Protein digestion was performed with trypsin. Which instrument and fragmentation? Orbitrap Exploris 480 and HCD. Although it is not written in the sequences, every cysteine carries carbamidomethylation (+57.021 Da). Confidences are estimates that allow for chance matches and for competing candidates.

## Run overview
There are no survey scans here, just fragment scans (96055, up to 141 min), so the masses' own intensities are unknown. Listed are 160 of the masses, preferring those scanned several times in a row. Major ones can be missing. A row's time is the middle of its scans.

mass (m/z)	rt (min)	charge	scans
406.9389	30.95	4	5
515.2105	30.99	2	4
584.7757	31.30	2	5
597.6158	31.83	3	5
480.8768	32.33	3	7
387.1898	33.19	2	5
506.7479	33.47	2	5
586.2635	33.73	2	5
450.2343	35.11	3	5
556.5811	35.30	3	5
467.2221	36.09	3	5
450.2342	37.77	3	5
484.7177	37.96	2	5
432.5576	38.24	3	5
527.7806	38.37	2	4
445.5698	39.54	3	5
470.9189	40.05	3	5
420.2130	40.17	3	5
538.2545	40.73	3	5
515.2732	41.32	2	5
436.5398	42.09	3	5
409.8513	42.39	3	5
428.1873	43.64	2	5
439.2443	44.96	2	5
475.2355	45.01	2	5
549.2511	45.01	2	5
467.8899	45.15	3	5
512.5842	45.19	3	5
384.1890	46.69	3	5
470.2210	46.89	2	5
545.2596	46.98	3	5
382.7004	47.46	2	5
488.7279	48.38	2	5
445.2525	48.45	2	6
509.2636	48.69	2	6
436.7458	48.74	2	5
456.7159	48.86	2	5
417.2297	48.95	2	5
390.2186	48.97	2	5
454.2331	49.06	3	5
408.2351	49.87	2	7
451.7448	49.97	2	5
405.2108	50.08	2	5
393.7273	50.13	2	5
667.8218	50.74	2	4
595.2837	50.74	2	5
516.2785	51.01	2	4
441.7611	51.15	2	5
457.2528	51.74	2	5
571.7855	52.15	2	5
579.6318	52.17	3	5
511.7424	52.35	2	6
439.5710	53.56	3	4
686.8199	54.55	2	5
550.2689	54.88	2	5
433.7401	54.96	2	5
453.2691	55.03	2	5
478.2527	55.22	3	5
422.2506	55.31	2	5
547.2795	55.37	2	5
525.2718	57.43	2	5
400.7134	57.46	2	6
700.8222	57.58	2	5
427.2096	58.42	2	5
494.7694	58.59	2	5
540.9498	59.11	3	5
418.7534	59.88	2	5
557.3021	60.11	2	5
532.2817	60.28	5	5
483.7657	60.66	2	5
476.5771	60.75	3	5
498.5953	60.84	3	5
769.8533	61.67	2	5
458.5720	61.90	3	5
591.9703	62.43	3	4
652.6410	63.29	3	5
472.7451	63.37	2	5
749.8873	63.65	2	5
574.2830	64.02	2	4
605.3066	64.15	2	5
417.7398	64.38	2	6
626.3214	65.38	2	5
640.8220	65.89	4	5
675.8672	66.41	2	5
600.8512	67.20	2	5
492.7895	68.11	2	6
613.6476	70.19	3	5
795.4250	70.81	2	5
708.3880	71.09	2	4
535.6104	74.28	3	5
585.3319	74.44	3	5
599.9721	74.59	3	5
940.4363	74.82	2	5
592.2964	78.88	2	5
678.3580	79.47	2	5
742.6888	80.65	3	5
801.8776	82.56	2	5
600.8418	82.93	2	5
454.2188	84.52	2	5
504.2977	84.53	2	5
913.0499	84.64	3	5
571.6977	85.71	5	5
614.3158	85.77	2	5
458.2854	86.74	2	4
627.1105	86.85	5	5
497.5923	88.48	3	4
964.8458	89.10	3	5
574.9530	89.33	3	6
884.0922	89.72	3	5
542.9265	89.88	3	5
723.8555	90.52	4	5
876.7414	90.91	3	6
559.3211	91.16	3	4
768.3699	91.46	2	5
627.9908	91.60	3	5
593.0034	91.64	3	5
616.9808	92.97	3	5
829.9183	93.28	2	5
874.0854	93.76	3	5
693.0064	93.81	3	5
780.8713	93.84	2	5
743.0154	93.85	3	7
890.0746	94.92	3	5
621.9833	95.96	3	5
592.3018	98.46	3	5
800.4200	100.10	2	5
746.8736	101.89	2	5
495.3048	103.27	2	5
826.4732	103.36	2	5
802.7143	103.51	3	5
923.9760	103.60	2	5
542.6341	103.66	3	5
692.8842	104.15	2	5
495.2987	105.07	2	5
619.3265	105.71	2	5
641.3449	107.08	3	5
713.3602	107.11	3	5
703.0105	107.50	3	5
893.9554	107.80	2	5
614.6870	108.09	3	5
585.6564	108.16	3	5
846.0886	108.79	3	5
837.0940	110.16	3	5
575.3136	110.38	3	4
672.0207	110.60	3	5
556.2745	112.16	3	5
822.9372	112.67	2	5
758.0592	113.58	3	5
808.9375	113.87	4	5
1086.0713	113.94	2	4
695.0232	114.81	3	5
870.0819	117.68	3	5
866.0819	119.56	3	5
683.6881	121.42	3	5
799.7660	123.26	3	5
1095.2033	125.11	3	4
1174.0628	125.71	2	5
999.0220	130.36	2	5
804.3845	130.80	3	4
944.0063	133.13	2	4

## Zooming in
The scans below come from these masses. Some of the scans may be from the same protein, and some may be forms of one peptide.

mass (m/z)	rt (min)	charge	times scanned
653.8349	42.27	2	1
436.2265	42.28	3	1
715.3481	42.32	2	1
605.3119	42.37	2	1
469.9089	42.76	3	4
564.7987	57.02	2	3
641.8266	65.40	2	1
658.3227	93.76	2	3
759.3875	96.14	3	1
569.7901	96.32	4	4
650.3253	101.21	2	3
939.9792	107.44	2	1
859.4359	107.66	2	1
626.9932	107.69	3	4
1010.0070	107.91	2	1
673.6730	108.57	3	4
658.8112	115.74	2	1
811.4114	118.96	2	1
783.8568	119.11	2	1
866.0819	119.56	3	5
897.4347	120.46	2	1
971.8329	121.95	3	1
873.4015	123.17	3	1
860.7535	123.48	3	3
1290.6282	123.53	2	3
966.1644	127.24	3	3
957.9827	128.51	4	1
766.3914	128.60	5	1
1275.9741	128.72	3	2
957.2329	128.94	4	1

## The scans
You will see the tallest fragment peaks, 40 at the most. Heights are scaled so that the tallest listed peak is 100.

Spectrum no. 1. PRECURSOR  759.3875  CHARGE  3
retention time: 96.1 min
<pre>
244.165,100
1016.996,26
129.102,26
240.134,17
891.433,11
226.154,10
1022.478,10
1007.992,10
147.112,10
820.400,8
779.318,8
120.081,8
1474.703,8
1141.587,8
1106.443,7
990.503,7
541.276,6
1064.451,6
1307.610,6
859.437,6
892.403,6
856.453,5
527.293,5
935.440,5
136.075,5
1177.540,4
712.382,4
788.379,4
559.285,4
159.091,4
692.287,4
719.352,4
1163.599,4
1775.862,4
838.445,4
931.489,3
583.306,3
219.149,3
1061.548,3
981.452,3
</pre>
Assignment: EKGPFPTVLGDISFDEKGDPK
ID confidence: 90%
What each peak is: y2 244.165, b19^2 1016.996, y1-H2O 129.102, b2-H2O 240.134, y2-H2O 226.154, y9 1022.478, b19-H2O^2 1007.992, y1 147.112, immonium F 120.081, b11 1141.587, b5-H2O 541.276, y12 1307.610, y16^2 859.437, b8 856.453, y8 935.440, y7 788.379, b5 559.285, b8-H2O 838.445, PTVLGD internal 583.306

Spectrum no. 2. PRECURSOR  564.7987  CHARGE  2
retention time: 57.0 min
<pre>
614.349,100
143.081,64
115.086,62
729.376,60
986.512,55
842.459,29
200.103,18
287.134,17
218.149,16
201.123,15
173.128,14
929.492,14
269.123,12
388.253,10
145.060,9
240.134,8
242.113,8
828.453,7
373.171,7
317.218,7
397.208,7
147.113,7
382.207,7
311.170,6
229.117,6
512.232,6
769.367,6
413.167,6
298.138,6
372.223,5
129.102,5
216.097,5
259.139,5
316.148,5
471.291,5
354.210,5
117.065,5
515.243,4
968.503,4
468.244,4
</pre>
Assignment: AAGSLDPEAVAK
ID confidence: 99%
What each peak is: y6 614.349, b2 143.081, a2 115.086, y7 729.376, y10 986.512, y8 842.459, b3 200.103, b4 287.134, y2 218.149, y2-NH3 201.123, y9 929.492, b4-H2O 269.123, y4 388.253, GS internal 145.060, GSLD internal 373.171, y3 317.218, PEAV internal 397.208, y1 147.113, b5-H2O 382.207, LD internal 229.117, DPEA internal 413.167, PEA internal 298.138, y1-H2O 129.102, AGS internal 216.097, a4 259.139, SLD internal 316.148, GS-CO internal 117.065, b6 515.243, y10-H2O 968.503, PEAVA internal 468.244

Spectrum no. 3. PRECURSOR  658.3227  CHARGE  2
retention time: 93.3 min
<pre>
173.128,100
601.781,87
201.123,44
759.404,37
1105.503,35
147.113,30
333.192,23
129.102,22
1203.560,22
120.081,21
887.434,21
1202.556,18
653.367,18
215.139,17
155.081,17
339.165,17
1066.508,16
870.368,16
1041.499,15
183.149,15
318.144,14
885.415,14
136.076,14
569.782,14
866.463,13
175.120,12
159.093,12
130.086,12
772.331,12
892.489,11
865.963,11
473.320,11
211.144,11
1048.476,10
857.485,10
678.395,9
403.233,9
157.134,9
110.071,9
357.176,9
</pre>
Assignment: IPGYIM[Oxidation]YEWK
ID confidence: 99%
What each peak is: y9^2 601.781, y8 1105.503, y1 147.113, y2 333.192, y1-H2O 129.102, y9 iso1 1203.560, y9 1202.556, y8-CH4SO 1041.499, a2 183.149, PGY internal 318.144, y6 885.415, immonium Y 136.076, y9-CH4SO^2 569.782, immonium W 159.093, y1-NH3 130.086, y5 772.331, b2 211.144, y7 1048.476

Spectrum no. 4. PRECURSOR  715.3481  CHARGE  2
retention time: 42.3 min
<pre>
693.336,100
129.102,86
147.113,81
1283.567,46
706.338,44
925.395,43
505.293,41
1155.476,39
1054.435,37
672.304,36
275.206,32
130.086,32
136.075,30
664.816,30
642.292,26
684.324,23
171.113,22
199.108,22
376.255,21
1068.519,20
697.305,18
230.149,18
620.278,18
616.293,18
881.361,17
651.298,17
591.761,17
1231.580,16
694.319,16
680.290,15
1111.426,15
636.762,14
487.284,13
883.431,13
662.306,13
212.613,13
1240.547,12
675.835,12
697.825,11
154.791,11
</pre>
Assignment: TPYGQGLADETKK plus a sodium ion in place of a proton (+21.982 Da), site not determined
ID confidence: 90%
What each peak is: y1-H2O 129.102, y1 147.113, b12 1283.567, precursor-H2O^2 706.338, b9 925.395, y4 505.293, b11 1155.476, b10 1054.435, y2 275.206, y1-NH3 130.086, immonium Y 136.075, y12^2 664.816, b12^2 642.292, a2 171.113, b2 199.108, y3 376.255, y10 1068.519, TK internal 230.149, y11^2 616.293, y11 1231.580, y4-H2O 487.284, y8 883.431

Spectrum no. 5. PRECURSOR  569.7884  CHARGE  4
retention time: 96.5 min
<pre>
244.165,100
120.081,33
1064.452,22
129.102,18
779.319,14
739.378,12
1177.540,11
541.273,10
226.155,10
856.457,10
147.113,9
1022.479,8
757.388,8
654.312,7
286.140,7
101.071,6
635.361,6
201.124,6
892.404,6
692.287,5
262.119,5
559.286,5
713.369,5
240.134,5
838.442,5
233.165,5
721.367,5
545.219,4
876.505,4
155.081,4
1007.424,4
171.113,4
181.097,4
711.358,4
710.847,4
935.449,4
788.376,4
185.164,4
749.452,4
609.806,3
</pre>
The same neutral mass as scan 1, at another charge and at about the same time. The peaks in common include scan 1's b5, b8, y1, y2, y7, y8 and y9.
Assignment: EKGPFPTVLGDISFDEKGDPK
ID confidence: 90%
What each peak is: y2 244.165, immonium F 120.081, y1-H2O 129.102, b7-H2O 739.378, b5-H2O 541.273, y2-H2O 226.155, b8 856.457, y1 147.113, y9 1022.479, b7 757.388, y12^2 654.312, LGD internal 286.140, TV internal 201.124, b5 559.286, b2-H2O 240.134, b8-H2O 838.442, GP internal 155.081, LG internal 171.113, y13^2 710.847, y8 935.449, y7 788.376

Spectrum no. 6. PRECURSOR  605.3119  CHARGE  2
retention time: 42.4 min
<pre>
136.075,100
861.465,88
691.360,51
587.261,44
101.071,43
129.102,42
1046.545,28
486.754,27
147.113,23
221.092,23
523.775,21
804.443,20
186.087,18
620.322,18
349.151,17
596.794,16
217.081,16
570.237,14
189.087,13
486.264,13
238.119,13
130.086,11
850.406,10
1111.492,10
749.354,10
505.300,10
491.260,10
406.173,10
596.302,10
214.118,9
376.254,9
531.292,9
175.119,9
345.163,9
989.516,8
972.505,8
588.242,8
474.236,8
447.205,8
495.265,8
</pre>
Relative to scan 4, this peptide measures about 220.07 Da lighter. The peaks in common include scan 4's y1, y3 and y4.
Assignment: YGQGLADETKK
ID confidence: 99%
What each peak is: immonium Y 136.075, y8 861.465, y6 691.360, immonium Q 101.071, y1-H2O 129.102, y10 1046.545, y9-NH3^2 486.754, y1 147.113, b2 221.092, y10^2 523.775, y7 804.443, GQ internal 186.087, y5 620.322, b3 349.151, precursor-NH3^2 596.794, y9-H2O^2 486.264, y1-NH3 130.086, y4 505.300, b4 406.173, precursor-H2O^2 596.302, y3 376.254, y9 989.516, y9-NH3 972.505, y9^2 495.265

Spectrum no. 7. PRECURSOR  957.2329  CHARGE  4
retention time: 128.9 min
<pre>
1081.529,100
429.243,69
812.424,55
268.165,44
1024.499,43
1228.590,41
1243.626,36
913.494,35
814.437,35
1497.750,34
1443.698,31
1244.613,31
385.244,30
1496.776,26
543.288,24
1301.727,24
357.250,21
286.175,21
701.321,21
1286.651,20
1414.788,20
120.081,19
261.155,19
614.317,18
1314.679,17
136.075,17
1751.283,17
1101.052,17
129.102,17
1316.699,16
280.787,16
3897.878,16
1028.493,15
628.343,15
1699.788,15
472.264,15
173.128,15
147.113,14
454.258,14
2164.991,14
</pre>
Assignment: ATLVSGDGIVSNELASIAGDAVAGTLNTFGPDPTANPANK
ID confidence: 90%
What each peak is: y11 1081.529, y4 429.243, y8 812.424, b3-H2O 268.165, y10 1024.499, y12 1228.590, b13 1243.626, b10 913.494, b9 814.437, b16-NH3 1497.750, y14 1443.698, b4 385.244, b16-H2O 1496.776, y5 543.288, a4 357.250, b3 286.175, immonium F 120.081, y2 261.155, y6 614.317, y1-H2O 129.102, y1 147.113, b5-H2O 454.258

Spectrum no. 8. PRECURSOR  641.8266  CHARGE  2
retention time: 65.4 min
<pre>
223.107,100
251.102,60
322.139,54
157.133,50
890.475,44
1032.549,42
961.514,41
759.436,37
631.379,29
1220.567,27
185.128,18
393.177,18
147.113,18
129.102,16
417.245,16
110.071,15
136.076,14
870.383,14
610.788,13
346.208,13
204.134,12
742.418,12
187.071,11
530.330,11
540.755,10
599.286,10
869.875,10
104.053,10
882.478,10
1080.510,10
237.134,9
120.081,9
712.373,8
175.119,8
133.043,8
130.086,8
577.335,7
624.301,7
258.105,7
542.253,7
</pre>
Assignment: SYAAMQTIAGAAK
ID confidence: 99%
What each peak is: a2 223.107, b2 251.102, b3 322.139, IA-CO internal 157.133, y9 890.475, y11 1032.549, y10 961.514, y8 759.436, y7 631.379, IA internal 185.128, b4 393.177, y1 147.113, y1-H2O 129.102, y5 417.245, immonium Y 136.076, y4 346.208, y6 530.330, immonium M 104.053, y1-NH3 130.086

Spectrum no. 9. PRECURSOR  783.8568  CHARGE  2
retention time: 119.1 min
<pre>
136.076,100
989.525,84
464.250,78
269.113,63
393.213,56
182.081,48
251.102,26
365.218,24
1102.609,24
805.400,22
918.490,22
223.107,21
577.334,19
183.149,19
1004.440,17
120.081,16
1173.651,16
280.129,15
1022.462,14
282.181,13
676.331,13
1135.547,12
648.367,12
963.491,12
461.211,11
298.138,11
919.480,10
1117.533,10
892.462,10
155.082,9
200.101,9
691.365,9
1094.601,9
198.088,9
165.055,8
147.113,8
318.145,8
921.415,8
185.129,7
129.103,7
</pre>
Assignment: AAGFNPEAYTLYSY
ID confidence: 99%
What each peak is: immonium Y 136.076, y2 269.113, y1 182.081, y2-H2O 251.102, b10-H2O 1004.440, immonium F 120.081, PEA-H2O internal 280.129, b10 1022.462, b11 1135.547, b5 461.211, PEA internal 298.138, b11-H2O 1117.533, b3 200.101, b9 921.415

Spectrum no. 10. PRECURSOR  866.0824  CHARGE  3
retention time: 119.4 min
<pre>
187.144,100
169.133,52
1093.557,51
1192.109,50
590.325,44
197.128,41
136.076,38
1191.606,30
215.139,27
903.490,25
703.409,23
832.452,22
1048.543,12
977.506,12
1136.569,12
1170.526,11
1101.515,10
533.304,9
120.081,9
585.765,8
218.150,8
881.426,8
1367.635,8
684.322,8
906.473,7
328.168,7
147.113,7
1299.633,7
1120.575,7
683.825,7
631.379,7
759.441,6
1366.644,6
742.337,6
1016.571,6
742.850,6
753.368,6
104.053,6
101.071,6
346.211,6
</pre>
Compared with scan 8, this peptide measures about 1313.59 Da heavier. Recurring here: that scan's y1, y4, y7 and y8.
Assignment: AAGFNPEAYTLYSYAAM[Oxidation]QTIAGAAK
ID confidence: 90%
What each peak is: immonium Y 136.076, y11 1048.543, y10 977.506, immonium F 120.081, y2 218.150, b13-H2O 1367.635, y9 906.473, y1 147.113, y7 631.379, y8 759.441, immonium M 104.053, immonium Q 101.071, y4 346.211

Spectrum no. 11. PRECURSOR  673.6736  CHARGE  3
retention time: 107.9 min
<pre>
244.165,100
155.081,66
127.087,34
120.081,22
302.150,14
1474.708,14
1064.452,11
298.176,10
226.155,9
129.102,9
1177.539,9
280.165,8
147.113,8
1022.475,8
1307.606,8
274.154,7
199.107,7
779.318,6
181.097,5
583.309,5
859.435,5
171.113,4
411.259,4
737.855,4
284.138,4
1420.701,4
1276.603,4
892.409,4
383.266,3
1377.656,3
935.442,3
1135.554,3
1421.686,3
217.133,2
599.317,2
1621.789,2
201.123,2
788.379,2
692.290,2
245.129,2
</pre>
Against scan 5, this peptide measures about 257.13 Da lighter. The peaks in common include that scan's y1, y2, y7, y8 and y9. Shifted by that mass: that scan's b8 to 599.317 (b6 here).
Assignment: GPFPTVLGDISFDEKGDPK
ID confidence: 99%
What each peak is: y2 244.165, b2 155.081, a2 127.087, immonium F 120.081, b3 302.150, PTV internal 298.176, y2-H2O 226.155, y1-H2O 129.102, PTV-H2O internal 280.165, y1 147.113, y9 1022.475, y12 1307.606, a3 274.154, PT internal 199.107, PT-H2O internal 181.097, PTVLGD internal 583.309, y16^2 859.435, LG internal 171.113, PTVL internal 411.259, b3-H2O 284.138, y13 1420.701, y8 935.442, y10 1135.554, PF-CO internal 217.133, b6 599.317, TV internal 201.123, y7 788.379, PF internal 245.129

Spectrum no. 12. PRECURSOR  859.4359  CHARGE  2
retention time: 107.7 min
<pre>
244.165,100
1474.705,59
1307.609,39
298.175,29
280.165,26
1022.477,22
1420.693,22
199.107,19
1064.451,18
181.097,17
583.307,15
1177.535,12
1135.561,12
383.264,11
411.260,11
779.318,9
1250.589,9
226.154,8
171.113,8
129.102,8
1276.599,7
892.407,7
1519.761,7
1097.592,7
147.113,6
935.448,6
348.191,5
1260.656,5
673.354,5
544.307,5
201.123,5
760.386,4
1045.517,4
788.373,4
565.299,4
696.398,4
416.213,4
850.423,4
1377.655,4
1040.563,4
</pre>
Compared with scan 11, this peptide measures about 301.14 Da lighter. Shared peaks include that scan's y1, y2, y7, y8, y9, y10, y12 and y13. Moved by the same mass: that scan's b6 to 298.175 (b3 here).
Assignment: PTVLGDISFDEKGDPK
ID confidence: 99%
What each peak is: y2 244.165, b14 1474.705, y12 1307.609, b3 298.175, b3-H2O 280.165, y9 1022.477, y13 1420.693, b2 199.107, b2-H2O 181.097, b6 583.307, y10 1135.561, a4 383.264, b4 411.260, y11 1250.589, y2-H2O 226.154, a2 171.113, y1-H2O 129.102, y14 1519.761, y1 147.113, y8 935.448, ISF internal 348.191, y6 673.354, y5 544.307, TV internal 201.123, y14^2 760.386, b10 1045.517, y7 788.373, b6-H2O 565.299, b7 696.398, y4 416.213, precursor-H2O^2 850.423

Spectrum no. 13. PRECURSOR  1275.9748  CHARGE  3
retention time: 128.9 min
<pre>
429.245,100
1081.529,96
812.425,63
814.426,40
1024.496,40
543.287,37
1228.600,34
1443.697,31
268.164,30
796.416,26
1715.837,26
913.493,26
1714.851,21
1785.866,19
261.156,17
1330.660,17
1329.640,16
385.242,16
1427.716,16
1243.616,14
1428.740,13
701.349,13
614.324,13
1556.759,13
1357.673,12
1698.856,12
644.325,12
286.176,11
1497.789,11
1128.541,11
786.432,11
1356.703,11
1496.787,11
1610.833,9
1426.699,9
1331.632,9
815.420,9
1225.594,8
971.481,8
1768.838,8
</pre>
Same neutral mass as scan 7, in a different charge state and at about the same time. Recurring here: that scan's y4, y5, y6, y8, y10, y11, y12 and y14.
Assignment: ATLVSGDGIVSNELASIAGDAVAGTLNTFGPDPTANPANK
ID confidence: 99%
What each peak is: y4 429.245, y11 1081.529, y8 812.425, b9 814.426, y10 1024.496, y5 543.287, y12 1228.600, y14 1443.697, b3-H2O 268.164, b9-H2O 796.416, b10 913.493, y17 1714.851, y18 1785.866, y2 261.156, y13 1329.640, b4 385.242, b15 1427.716, b13 1243.616, b8 701.349, y6 614.324, y15 1556.759, b7 644.325, b3 286.176, b16-H2O iso1 1497.789, a9 786.432, b14 1356.703, b16-H2O 1496.787, b17-NH3 1610.833, b13-H2O 1225.594, y18-NH3 1768.838

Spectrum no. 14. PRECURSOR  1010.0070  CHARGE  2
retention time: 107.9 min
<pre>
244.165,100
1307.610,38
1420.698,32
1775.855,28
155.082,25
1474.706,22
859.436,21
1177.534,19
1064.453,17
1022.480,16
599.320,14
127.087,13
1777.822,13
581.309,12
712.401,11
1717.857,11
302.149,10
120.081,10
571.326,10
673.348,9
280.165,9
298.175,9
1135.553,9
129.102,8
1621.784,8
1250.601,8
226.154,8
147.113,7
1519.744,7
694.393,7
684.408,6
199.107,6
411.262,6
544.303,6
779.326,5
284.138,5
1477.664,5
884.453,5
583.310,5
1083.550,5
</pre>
The same neutral mass as scan 11, at another charge and at about the same time. The peaks in common include that scan's b6, y1, y2, y9, y10, y12, y13 and y16^2.
Assignment: GPFPTVLGDISFDEKGDPK
ID confidence: 99%
What each peak is: y2 244.165, y12 1307.610, y13 1420.698, b17 1775.855, b2 155.082, y16^2 859.436, y9 1022.480, b6 599.320, a2 127.087, b6-H2O 581.309, b7 712.401, y16 1717.857, b3 302.149, immonium F 120.081, a6 571.326, y6 673.348, PTV-H2O internal 280.165, PTV internal 298.175, y10 1135.553, y1-H2O 129.102, y11 1250.601, y2-H2O 226.154, y1 147.113, y14 1519.744, b7-H2O 694.393, a7 684.408, PT internal 199.107, PTVL internal 411.262, y5 544.303, b3-H2O 284.138, b9 884.453, PTVLGD internal 583.310

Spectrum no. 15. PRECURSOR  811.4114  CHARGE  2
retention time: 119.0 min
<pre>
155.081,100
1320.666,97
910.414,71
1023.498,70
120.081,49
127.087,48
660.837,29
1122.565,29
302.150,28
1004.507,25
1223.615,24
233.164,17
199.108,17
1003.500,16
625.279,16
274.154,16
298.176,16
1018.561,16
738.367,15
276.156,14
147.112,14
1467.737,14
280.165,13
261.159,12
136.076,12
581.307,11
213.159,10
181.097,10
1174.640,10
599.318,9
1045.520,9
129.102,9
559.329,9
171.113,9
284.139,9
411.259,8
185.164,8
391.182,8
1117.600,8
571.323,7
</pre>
Relative to scan 11, this peptide measures about 397.19 Da lighter. The peaks in common include that scan's b2, b3, b6 and y1. Shifted by that mass: scan 11's y7 to 391.182 (y3 here), y9 to 625.279 (y5 here), y10 to 738.367 (y6 here), y12 to 910.414 (y8 here), y13 to 1023.498 (y9 here).
Assignment: GPFPTVLGDISFDEK
ID confidence: 99%
What each peak is: b2 155.081, y12 1320.666, y8 910.414, y9 1023.498, immonium F 120.081, a2 127.087, y12^2 660.837, y10 1122.565, b3 302.150, y11 1223.615, PT internal 199.108, y5 625.279, a3 274.154, PTV internal 298.176, y6 738.367, y2 276.156, y1 147.112, y13 1467.737, PTV-H2O internal 280.165, b6-H2O 581.307, VL internal 213.159, PT-H2O internal 181.097, b6 599.318, y1-H2O 129.102, LG internal 171.113, b3-H2O 284.139, PTVL internal 411.259, VL-CO internal 185.164, y3 391.182, a6 571.323

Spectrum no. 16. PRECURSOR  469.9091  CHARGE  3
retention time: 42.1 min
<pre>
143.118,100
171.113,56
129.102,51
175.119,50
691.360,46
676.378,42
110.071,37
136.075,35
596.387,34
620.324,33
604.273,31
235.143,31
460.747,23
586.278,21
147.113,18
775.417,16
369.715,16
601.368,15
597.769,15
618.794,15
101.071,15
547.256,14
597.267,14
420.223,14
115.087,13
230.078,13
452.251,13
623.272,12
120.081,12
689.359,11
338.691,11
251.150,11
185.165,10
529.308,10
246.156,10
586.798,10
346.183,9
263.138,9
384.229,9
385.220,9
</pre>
Relative to scan 6, the neutral mass is about 198.10 Da heavier. Shared peaks include that scan's y1, y5 and y6. Moved by the same mass: that scan's b3 to 547.256 (b5 here), b4 to 604.273 (b6 here).
Assignment: TPYGQGLADETKK
ID confidence: 90%
What each peak is: a2 171.113, y1-H2O 129.102, y6 691.360, immonium Y 136.075, y5 620.324, b6 604.273, y1 147.113, immonium Q 101.071, b5 547.256, y6^2 346.183

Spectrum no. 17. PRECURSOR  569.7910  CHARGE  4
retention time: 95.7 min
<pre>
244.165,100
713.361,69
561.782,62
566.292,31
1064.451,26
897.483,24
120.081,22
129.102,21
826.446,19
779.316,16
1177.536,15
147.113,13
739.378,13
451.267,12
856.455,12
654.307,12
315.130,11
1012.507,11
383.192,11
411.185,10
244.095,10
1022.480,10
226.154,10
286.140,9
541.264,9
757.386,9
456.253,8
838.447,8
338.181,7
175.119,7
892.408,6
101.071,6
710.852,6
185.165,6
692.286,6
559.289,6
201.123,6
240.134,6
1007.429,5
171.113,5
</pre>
Same neutral mass as scan 1, in a different charge state and at about the same time. Shared peaks include that scan's b5, b8, y1, y2 and y9.
Assignment: EKGPFPTVLGDISFDEKGDPK
ID confidence: 90%
What each peak is: y2 244.165, immonium F 120.081, y1-H2O 129.102, y1 147.113, b7-H2O 739.378, b8 856.455, y12^2 654.307, y9 1022.480, y2-H2O 226.154, LGD internal 286.140, b7 757.386, b8-H2O 838.447, y13^2 710.852, b5 559.289, b2-H2O 240.134
Looks chimeric with: QDALFDIYR/2 at m/z 570.79, with y1 175.119, b3 315.130, y2 338.181, y3 451.267, y4 566.292, y5 713.361, y6 826.446, y7 897.483, y8 1012.507

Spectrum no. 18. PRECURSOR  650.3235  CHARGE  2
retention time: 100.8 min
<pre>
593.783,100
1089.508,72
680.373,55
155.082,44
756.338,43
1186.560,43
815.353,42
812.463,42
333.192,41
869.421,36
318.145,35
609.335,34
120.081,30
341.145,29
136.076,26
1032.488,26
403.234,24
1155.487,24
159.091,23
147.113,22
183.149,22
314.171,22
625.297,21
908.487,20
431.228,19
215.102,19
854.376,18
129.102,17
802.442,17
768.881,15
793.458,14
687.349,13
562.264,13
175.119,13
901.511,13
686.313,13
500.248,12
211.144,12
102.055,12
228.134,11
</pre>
Relative to scan 3, this peptide measures about 16.00 Da lighter. The peaks in common include that scan's b2, y1 and y2. Moved by the same mass: scan 3's y5 to 756.338, y6 to 869.421, y7 to 1032.488, y8 to 1089.508, y9 to 1186.560.
Assignment: IPGYIMYEWK
ID confidence: 99%
What each peak is: y9^2 593.783, y8 1089.508, PG internal 155.082, y5 756.338, y9 1186.560, y2 333.192, y6 869.421, PGY internal 318.145, immonium Y 136.076, y7 1032.488, a4 403.234, immonium W 159.091, y1 147.113, a2 183.149, y4 625.297, b4 431.228, y1-H2O 129.102, b2 211.144, immonium E 102.055

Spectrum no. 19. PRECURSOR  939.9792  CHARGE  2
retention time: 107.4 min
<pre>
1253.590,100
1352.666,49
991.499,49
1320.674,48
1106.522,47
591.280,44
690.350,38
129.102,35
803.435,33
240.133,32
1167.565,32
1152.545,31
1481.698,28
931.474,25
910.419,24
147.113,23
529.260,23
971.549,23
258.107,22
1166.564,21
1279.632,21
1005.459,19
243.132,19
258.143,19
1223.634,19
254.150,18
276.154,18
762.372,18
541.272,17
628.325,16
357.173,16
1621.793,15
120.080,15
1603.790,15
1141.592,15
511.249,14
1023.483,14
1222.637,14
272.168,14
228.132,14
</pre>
Relative to scan 15, the neutral mass is about 257.14 Da heavier. Shared peaks include that scan's y1, y2, y8, y9, y11 and y12.
Assignment: EKGPFPTVLGDISFDEK
ID confidence: 99%
What each peak is: y12 1320.674, y1-H2O 129.102, b2-H2O 240.133, precursor-NH3^2 931.474, y8 910.419, y1 147.113, b2 258.143, y11 1223.634, y2 276.154, b5-H2O 541.272, y15 1621.793, immonium F 120.080, b15 1603.790, b11 1141.592, y9 1023.483

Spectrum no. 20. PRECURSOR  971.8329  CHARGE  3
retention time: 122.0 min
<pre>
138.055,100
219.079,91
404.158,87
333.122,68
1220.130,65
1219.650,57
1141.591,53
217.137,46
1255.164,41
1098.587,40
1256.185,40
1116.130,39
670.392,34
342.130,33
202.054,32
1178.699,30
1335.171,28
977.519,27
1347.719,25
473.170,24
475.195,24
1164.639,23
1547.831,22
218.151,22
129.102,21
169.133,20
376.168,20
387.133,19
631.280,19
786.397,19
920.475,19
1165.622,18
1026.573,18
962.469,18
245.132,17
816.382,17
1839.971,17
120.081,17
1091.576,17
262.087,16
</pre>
Assignment: AM[Oxidation]NAAGVTEVIYEGINVGDKDFSALIAK via the M+1 peak
ID confidence: 65%
Next best: SMNAAGVTEVIYEGINVGDKDFSALIAK via the M+1 peak (25%)
The evidence is split between these peptides.
What each peak is (first sequence): b2 219.079, b4 404.158, b3 333.122, y23^2 1219.650, y21^2 1141.591, y24^2 1255.164, y26^2 1347.719, b5 475.195, y11 1164.639, y15 1547.831, y2 218.151, y1-H2O 129.102, b4-NH3 387.133, b7 631.280, y17^2 920.475, y19^2 1026.573, y17 1839.971, immonium F 120.081, M[Oxidation]N internal 262.087

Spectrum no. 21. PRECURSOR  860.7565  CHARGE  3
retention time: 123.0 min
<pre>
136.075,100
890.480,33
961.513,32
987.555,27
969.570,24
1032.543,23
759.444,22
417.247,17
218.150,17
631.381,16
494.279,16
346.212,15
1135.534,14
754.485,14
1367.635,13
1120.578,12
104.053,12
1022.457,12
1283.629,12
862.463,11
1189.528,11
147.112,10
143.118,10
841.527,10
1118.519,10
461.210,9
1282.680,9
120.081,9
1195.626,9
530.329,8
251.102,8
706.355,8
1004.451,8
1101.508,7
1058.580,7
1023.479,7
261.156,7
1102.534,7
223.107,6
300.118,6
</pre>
Relative to scan 10, this peptide measures about 15.98 Da lighter. The peaks in common include that scan's y1, y2, y4, y7 and y8. Shifted by that mass: that scan's y9 to 890.480, y10 to 961.513, y11 to 1032.543.
Assignment: AAGFNPEAYTLYSYAAMQTIAGAAK
ID confidence: 99%
What each peak is: immonium Y 136.075, y9 890.480, y10 961.513, y11 1032.543, y8 759.444, y5 417.247, y2 218.150, y7 631.381, y4 346.212, b11 1135.534, b13-H2O 1367.635, immonium M 104.053, b10 1022.457, y1 147.112, b11-NH3 1118.519, b5 461.210, immonium F 120.081, y12 1195.626, y6 530.329, YS internal 251.102, b10-H2O 1004.451, YS-CO internal 223.107

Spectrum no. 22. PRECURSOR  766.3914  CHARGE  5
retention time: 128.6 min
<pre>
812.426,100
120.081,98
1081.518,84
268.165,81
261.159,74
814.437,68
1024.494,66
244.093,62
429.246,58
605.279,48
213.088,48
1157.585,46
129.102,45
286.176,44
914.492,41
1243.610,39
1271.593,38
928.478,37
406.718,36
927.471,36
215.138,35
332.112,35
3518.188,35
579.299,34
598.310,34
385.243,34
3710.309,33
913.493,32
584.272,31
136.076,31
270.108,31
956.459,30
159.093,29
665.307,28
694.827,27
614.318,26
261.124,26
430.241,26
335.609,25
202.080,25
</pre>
Assignment: ATLVSGDGIVSNELASIAGDAVAGTLNTFGPDPTANPANK via the M+2 peak
ID confidence: 85%
What each peak is: y8 812.426, immonium F 120.081, y11 1081.518, b3-H2O 268.165, y2 261.159, b9 814.437, y10 1024.494, NE internal 244.093, y4 429.246, PD internal 213.088, y1-H2O 129.102, b3 286.176, b10 iso1 914.492, b13 1243.610, y9 iso1 928.478, y8^2 406.718, y9 927.471, TL internal 215.138, b4 385.243, b10 913.493, GPD internal 270.108, y6 614.318, SN internal 202.080

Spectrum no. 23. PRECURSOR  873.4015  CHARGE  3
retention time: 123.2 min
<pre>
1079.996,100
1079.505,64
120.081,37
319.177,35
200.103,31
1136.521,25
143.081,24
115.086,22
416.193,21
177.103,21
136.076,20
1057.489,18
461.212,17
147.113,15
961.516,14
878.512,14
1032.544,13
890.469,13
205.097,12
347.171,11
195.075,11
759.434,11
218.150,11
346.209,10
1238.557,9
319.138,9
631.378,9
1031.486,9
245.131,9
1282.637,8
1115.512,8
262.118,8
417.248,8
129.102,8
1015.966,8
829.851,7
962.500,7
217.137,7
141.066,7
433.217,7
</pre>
Relative to scan 21, this peptide measures about 37.94 Da heavier. Recurring here: that scan's y2, y4, y5, y7, y8, y9, y10 and y11.
Assignment: AAGFNPEAYTLYSYAAMQTIAGAAK plus a calcium ion in place of two protons (+37.947 Da), site not determined
ID confidence: 90%
What each peak is: y20^2 1079.505, immonium F 120.081, a4 319.177, b3 200.103, y21^2 1136.521, b2 143.081, a2 115.086, GFNP internal 416.193, GF-CO internal 177.103, immonium Y 136.076, b5 461.212, y1 147.113, y10 961.516, y11 1032.544, y9 890.469, GF internal 205.097, b4 347.171, y8 759.434, y2 218.150, y4 346.209, y23^2 1238.557, GFN internal 319.138, y7 631.378, y13 1282.637, FN internal 262.118, y5 417.248, y1-H2O 129.102, a5 433.217

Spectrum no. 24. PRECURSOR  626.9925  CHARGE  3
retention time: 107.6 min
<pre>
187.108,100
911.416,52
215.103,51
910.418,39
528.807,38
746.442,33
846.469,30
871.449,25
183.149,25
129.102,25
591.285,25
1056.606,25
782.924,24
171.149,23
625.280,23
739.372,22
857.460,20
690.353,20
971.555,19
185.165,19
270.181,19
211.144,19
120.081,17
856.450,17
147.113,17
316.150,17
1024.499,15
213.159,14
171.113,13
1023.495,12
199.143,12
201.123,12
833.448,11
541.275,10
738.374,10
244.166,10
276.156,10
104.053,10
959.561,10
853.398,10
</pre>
The same neutral mass as scan 19, at another charge and at about the same time. Recurring here: scan 19's y1, y2, y8 and y9.
Assignment: EKGPFPTVLGDISFDEK
ID confidence: 90%
What each peak is: y8 910.418, y1-H2O 129.102, y5 625.280, b7-H2O 739.372, VLG internal 270.181, immonium F 120.081, b8 856.450, y1 147.113, DIS internal 316.150, y9 iso1 1024.499, y9 1023.495, b5-H2O 541.275, y6 738.374, y2 276.156, y7 853.398

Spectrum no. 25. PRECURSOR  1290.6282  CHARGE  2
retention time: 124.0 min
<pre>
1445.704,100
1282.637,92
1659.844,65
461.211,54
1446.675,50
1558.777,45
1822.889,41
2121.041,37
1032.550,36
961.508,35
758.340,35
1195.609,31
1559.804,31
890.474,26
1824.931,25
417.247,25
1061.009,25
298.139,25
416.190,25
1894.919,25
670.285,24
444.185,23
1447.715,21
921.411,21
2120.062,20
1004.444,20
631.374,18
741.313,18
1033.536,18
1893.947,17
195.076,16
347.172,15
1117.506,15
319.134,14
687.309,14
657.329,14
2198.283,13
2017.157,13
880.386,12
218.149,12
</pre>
The same neutral mass as scan 21, in a different charge state. Recurring here: that scan's b5, y2, y5, y7, y9, y10, y11 and y12.
Assignment: AAGFNPEAYTLYSYAAMQTIAGAAK
ID confidence: 99%
What each peak is: y14 1445.704, y13 1282.637, y16 1659.844, b5 461.211, y15 1558.777, y17 1822.889, y11 1032.550, y10 961.508, b8 758.340, y12 1195.609, y9 890.474, y5 417.247, PEA internal 298.139, GFNP internal 416.190, b7-NH3 670.285, b5-NH3 444.185, b9 921.411, y20 2120.062, b10-H2O 1004.444, y7 631.374, b8-NH3 741.313, y18 1893.947, b4 347.172, b7 687.309, y2 218.149

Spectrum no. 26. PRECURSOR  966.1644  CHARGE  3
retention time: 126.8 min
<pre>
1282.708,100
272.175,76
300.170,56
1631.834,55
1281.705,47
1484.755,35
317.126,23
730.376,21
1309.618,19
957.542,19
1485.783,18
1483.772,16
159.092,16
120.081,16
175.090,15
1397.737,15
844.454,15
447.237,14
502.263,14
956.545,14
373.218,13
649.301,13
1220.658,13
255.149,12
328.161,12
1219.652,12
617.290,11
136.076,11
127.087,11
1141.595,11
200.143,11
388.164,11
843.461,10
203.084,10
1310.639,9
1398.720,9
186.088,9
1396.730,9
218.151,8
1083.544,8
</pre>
Assignment: AMNAAGVTEVIYEGINVGDKDFSALIAK
ID confidence: 60%
What each peak is: b3 317.126, immonium F 120.081, a2 175.090, y23^2 1219.652, immonium Y 136.076, y21^2 1141.595, b4 388.164, b2 203.084, y2 218.151
Looks chimeric with: WLFSDPDILILDEPTR/2 at m/z 965.50, with b2 300.170, y3 373.218, b3 447.237, y4 502.263, y5 617.290, b5 649.301, y6 730.376, y7 843.461, y8 956.545, y11 1281.705, y12 1396.730

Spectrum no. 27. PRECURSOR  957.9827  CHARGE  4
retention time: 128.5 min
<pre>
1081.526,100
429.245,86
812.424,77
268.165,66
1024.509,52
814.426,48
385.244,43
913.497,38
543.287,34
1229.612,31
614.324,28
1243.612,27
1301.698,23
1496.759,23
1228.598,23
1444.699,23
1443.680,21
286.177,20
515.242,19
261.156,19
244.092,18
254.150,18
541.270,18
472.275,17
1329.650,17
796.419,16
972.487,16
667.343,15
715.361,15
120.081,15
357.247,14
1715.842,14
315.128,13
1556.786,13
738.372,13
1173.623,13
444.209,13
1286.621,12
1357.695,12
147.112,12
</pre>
Assignment: ATLVSGDGIVSNELASIAGDAVAGTLNTFGPDPTANPANK via the M+3 peak
ID confidence: 85%
What each peak is: y11 1081.526, y4 429.245, y8 812.424, b3-H2O 268.165, y10 1024.509, b9 814.426, b4 385.244, b10 913.497, y5 543.287, y12 iso1 1229.612, y6 614.324, b13 1243.612, b16-H2O 1496.759, y12 1228.598, y14 1443.680, b3 286.177, y2 261.156, NE internal 244.092, y11^2 541.270, b5 472.275, y13 1329.650, b9-H2O 796.419, immonium F 120.081, a4 357.247, AGDA internal 315.128, y15 1556.786, SNEL internal 444.209, y1 147.112

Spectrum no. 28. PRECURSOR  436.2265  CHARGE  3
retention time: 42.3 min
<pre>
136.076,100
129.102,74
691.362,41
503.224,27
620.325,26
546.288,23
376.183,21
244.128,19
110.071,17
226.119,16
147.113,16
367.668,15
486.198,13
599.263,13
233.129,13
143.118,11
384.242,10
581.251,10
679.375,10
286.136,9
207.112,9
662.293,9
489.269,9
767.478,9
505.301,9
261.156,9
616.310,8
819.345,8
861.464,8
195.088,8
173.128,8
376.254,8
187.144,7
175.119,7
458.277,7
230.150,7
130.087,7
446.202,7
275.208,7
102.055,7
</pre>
Compared with scan 6, the neutral mass is about 97.05 Da heavier. Recurring here: that scan's y1, y3, y4, y5, y6 and y8. Shifted by that mass: that scan's b3 to 446.202 (b4 here), b4 to 503.224 (b5 here).
Assignment: PYGQGLADETKK
ID confidence: 99%
What each peak is: immonium Y 136.076, y1-H2O 129.102, y6 691.362, b5 503.224, y5 620.325, y1 147.113, b5-NH3 486.198, a2 233.129, y4 505.301, b6 616.310, y8 861.464, y3 376.254, TK internal 230.150, y1-NH3 130.087, b4 446.202, y2 275.208, immonium E 102.055

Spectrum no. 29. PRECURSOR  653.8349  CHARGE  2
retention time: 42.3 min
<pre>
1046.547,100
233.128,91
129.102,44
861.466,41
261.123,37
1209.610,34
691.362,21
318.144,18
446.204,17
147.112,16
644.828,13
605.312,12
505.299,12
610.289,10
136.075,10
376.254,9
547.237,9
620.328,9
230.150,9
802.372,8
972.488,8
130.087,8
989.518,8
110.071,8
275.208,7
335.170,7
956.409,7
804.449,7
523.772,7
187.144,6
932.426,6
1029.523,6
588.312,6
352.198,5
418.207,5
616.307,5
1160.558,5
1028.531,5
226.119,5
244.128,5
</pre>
Same neutral mass as scan 28, at another charge and at about the same time. The peaks in common include scan 28's b6, y1, y2, y3, y4, y5, y6 and y8.
Assignment: PYGQGLADETKK
ID confidence: 99%
What each peak is: y10 1046.547, a2 233.128, y1-H2O 129.102, y8 861.466, b2 261.123, y11 1209.610, y6 691.362, b3 318.144, b4 446.204, y1 147.112, precursor-H2O^2 644.828, y11^2 605.312, y4 505.299, immonium Y 136.075, y3 376.254, y5 620.328, TK internal 230.150, b8 802.372, y9-NH3 972.488, y1-NH3 130.087, y9 989.518, y2 275.208, y7 804.449, y10^2 523.772, y10-NH3 1029.523, a6 588.312, a4 418.207, b6 616.307, b11 1160.558, y10-H2O 1028.531

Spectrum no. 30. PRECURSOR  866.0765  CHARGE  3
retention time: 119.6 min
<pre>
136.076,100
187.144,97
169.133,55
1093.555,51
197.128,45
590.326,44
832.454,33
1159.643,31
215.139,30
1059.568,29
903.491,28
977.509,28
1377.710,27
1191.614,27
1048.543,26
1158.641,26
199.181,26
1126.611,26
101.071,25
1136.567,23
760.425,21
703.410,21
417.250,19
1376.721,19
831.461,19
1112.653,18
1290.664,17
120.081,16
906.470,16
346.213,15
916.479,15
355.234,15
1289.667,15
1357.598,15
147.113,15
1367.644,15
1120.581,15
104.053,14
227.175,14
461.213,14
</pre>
The same precursor as scan 10 and at about the same time. Recurring here: that scan's y1, y4, y9, y10 and y11.
Assignment: AAGFNPEAYTLYSYAAM[Oxidation]QTIAGAAK
ID confidence: 90%
What each peak is: immonium Y 136.076, y10 977.509, y11 1048.543, immonium Q 101.071, y5 417.250, immonium F 120.081, y9 906.470, y4 346.213, y1 147.113, b13-H2O 1367.644, immonium M 104.053, b5 461.213
Looks chimeric with: LIQSMVDLAVESALNK/2 at m/z 865.97, with b2 227.175, b3 355.234, y7 760.425, y8 831.461, y10 1059.568, y11 1158.641

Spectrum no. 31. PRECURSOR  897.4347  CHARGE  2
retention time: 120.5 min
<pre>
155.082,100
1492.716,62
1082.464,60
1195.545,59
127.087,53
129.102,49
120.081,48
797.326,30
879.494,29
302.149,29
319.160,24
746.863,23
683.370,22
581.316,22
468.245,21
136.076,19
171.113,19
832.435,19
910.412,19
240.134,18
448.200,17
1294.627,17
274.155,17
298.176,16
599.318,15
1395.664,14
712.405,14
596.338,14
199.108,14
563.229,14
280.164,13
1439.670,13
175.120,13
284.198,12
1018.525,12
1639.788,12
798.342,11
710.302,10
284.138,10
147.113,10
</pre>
Compared with scan 15, this peptide measures about 172.05 Da heavier. Recurring here: scan 15's b2, b3 and b6. Shifted by that mass: that scan's y1 to 319.160 (y3 here), y2 to 448.200 (y4 here), y3 to 563.229 (y5 here), y5 to 797.326 (y7 here), y6 to 910.412 (y8 here).
Assignment: GPFPTVLGDISFDEKGD
ID confidence: 99%
What each peak is: b2 155.082, y14 1492.716, y10 1082.464, y11 1195.545, a2 127.087, immonium F 120.081, y7 797.326, b3 302.149, y3 319.160, y14^2 746.863, b6-H2O 581.316, LG internal 171.113, y8 910.412, y4 448.200, y12 1294.627, a3 274.155, PTV internal 298.176, b6 599.318, y13 1395.664, b7 712.405, PT internal 199.108, y5 563.229, PTV-H2O internal 280.164, y15 1639.788, y6 710.302, b3-H2O 284.138

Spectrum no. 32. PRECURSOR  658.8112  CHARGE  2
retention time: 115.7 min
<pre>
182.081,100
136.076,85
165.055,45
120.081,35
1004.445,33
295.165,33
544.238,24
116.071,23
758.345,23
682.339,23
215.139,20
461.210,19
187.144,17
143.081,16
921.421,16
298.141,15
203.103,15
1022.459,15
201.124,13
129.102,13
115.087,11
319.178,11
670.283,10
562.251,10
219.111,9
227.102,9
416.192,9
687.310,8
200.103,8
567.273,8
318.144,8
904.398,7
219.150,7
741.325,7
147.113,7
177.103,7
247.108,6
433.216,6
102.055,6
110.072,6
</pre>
Compared with scan 9, the neutral mass is about 250.09 Da lighter. Recurring here: scan 9's b3, b5, b10 and y1.
Assignment: AAGFNPEAYTLY
ID confidence: 99%
What each peak is: y1 182.081, immonium Y 136.076, immonium F 120.081, b10-H2O 1004.445, y2 295.165, b8 758.345, TL internal 215.139, b5 461.210, TL-CO internal 187.144, b2 143.081, PEA internal 298.141, b10 1022.459, a2 115.087, b7-NH3 670.283, PEAYT internal 562.251, PE internal 227.102, GFNP internal 416.192, b7 687.310, b3 200.103, b8-NH3 741.325, immonium E 102.055

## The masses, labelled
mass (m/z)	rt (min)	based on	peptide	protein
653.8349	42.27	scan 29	PYGQGLADETKK	BraC
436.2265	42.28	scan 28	PYGQGLADETKK	BraC
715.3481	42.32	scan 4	TPYGQGLADETKK with a sodium ion in place of a proton (+21.982 Da) (unlocalised)	BraC
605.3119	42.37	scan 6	YGQGLADETKK	BraC
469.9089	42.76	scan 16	TPYGQGLADETKK	BraC
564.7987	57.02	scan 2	AAGSLDPEAVAK	BraC
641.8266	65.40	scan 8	SYAAMQTIAGAAK	BraC
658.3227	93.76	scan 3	IPGYIM[Oxidation]YEWK	BraC
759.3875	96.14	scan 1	EKGPFPTVLGDISFDEKGDPK	BraC
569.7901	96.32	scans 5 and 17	EKGPFPTVLGDISFDEKGDPK	BraC
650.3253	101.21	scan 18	IPGYIMYEWK	BraC
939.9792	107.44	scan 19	EKGPFPTVLGDISFDEK	BraC
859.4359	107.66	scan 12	PTVLGDISFDEKGDPK	BraC
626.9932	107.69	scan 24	EKGPFPTVLGDISFDEK	BraC
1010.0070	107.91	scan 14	GPFPTVLGDISFDEKGDPK	BraC
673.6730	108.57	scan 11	GPFPTVLGDISFDEKGDPK	BraC
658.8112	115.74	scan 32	AAGFNPEAYTLY	BraC
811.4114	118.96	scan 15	GPFPTVLGDISFDEK	BraC
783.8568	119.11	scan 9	AAGFNPEAYTLYSY	BraC
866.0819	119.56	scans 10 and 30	AAGFNPEAYTLYSYAAM[Oxidation]QTIAGAAK	BraC
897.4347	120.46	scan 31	GPFPTVLGDISFDEKGD	BraC
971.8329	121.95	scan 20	AM[Oxidation]NAAGVTEVIYEGINVGDKDFSALIAK via the M+1 peak (uncertain)	BraC, if the peptide is right
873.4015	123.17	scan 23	AAGFNPEAYTLYSYAAMQTIAGAAK and a calcium ion in place of two protons (+37.947 Da), position not fixed by the fragments	BraC
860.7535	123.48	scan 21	AAGFNPEAYTLYSYAAMQTIAGAAK	BraC
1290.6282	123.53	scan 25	AAGFNPEAYTLYSYAAMQTIAGAAK	BraC
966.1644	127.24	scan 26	AMNAAGVTEVIYEGINVGDKDFSALIAK (uncertain)	BraC, if the peptide is right
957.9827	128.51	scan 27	ATLVSGDGIVSNELASIAGDAVAGTLNTFGPDPTANPANK via the M+3 peak	BraC
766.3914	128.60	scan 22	ATLVSGDGIVSNELASIAGDAVAGTLNTFGPDPTANPANK via the M+2 peak	BraC
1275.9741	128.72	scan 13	ATLVSGDGIVSNELASIAGDAVAGTLNTFGPDPTANPANK	BraC
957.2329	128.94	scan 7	ATLVSGDGIVSNELASIAGDAVAGTLNTFGPDPTANPANK	BraC

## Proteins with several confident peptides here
- Scans 1, 2, 3, 4, 5, 6, 7, 8, 9, 10, 11, 12, 13, 14, 15, 16, 17, 18, 19, 21, 22, 23, 24, 25, 27, 28, 29, 30, 31 and 32: 16 peptides of Solute-binding component of a broad range amino acid ABC transporter (BraC, Q1MCU5, Rhizobium johnstonii). These scans cover residues 170-182, 242-281, 289-325 and 329-359 of its 373 residues. Scans 20 and 26 may belong here too.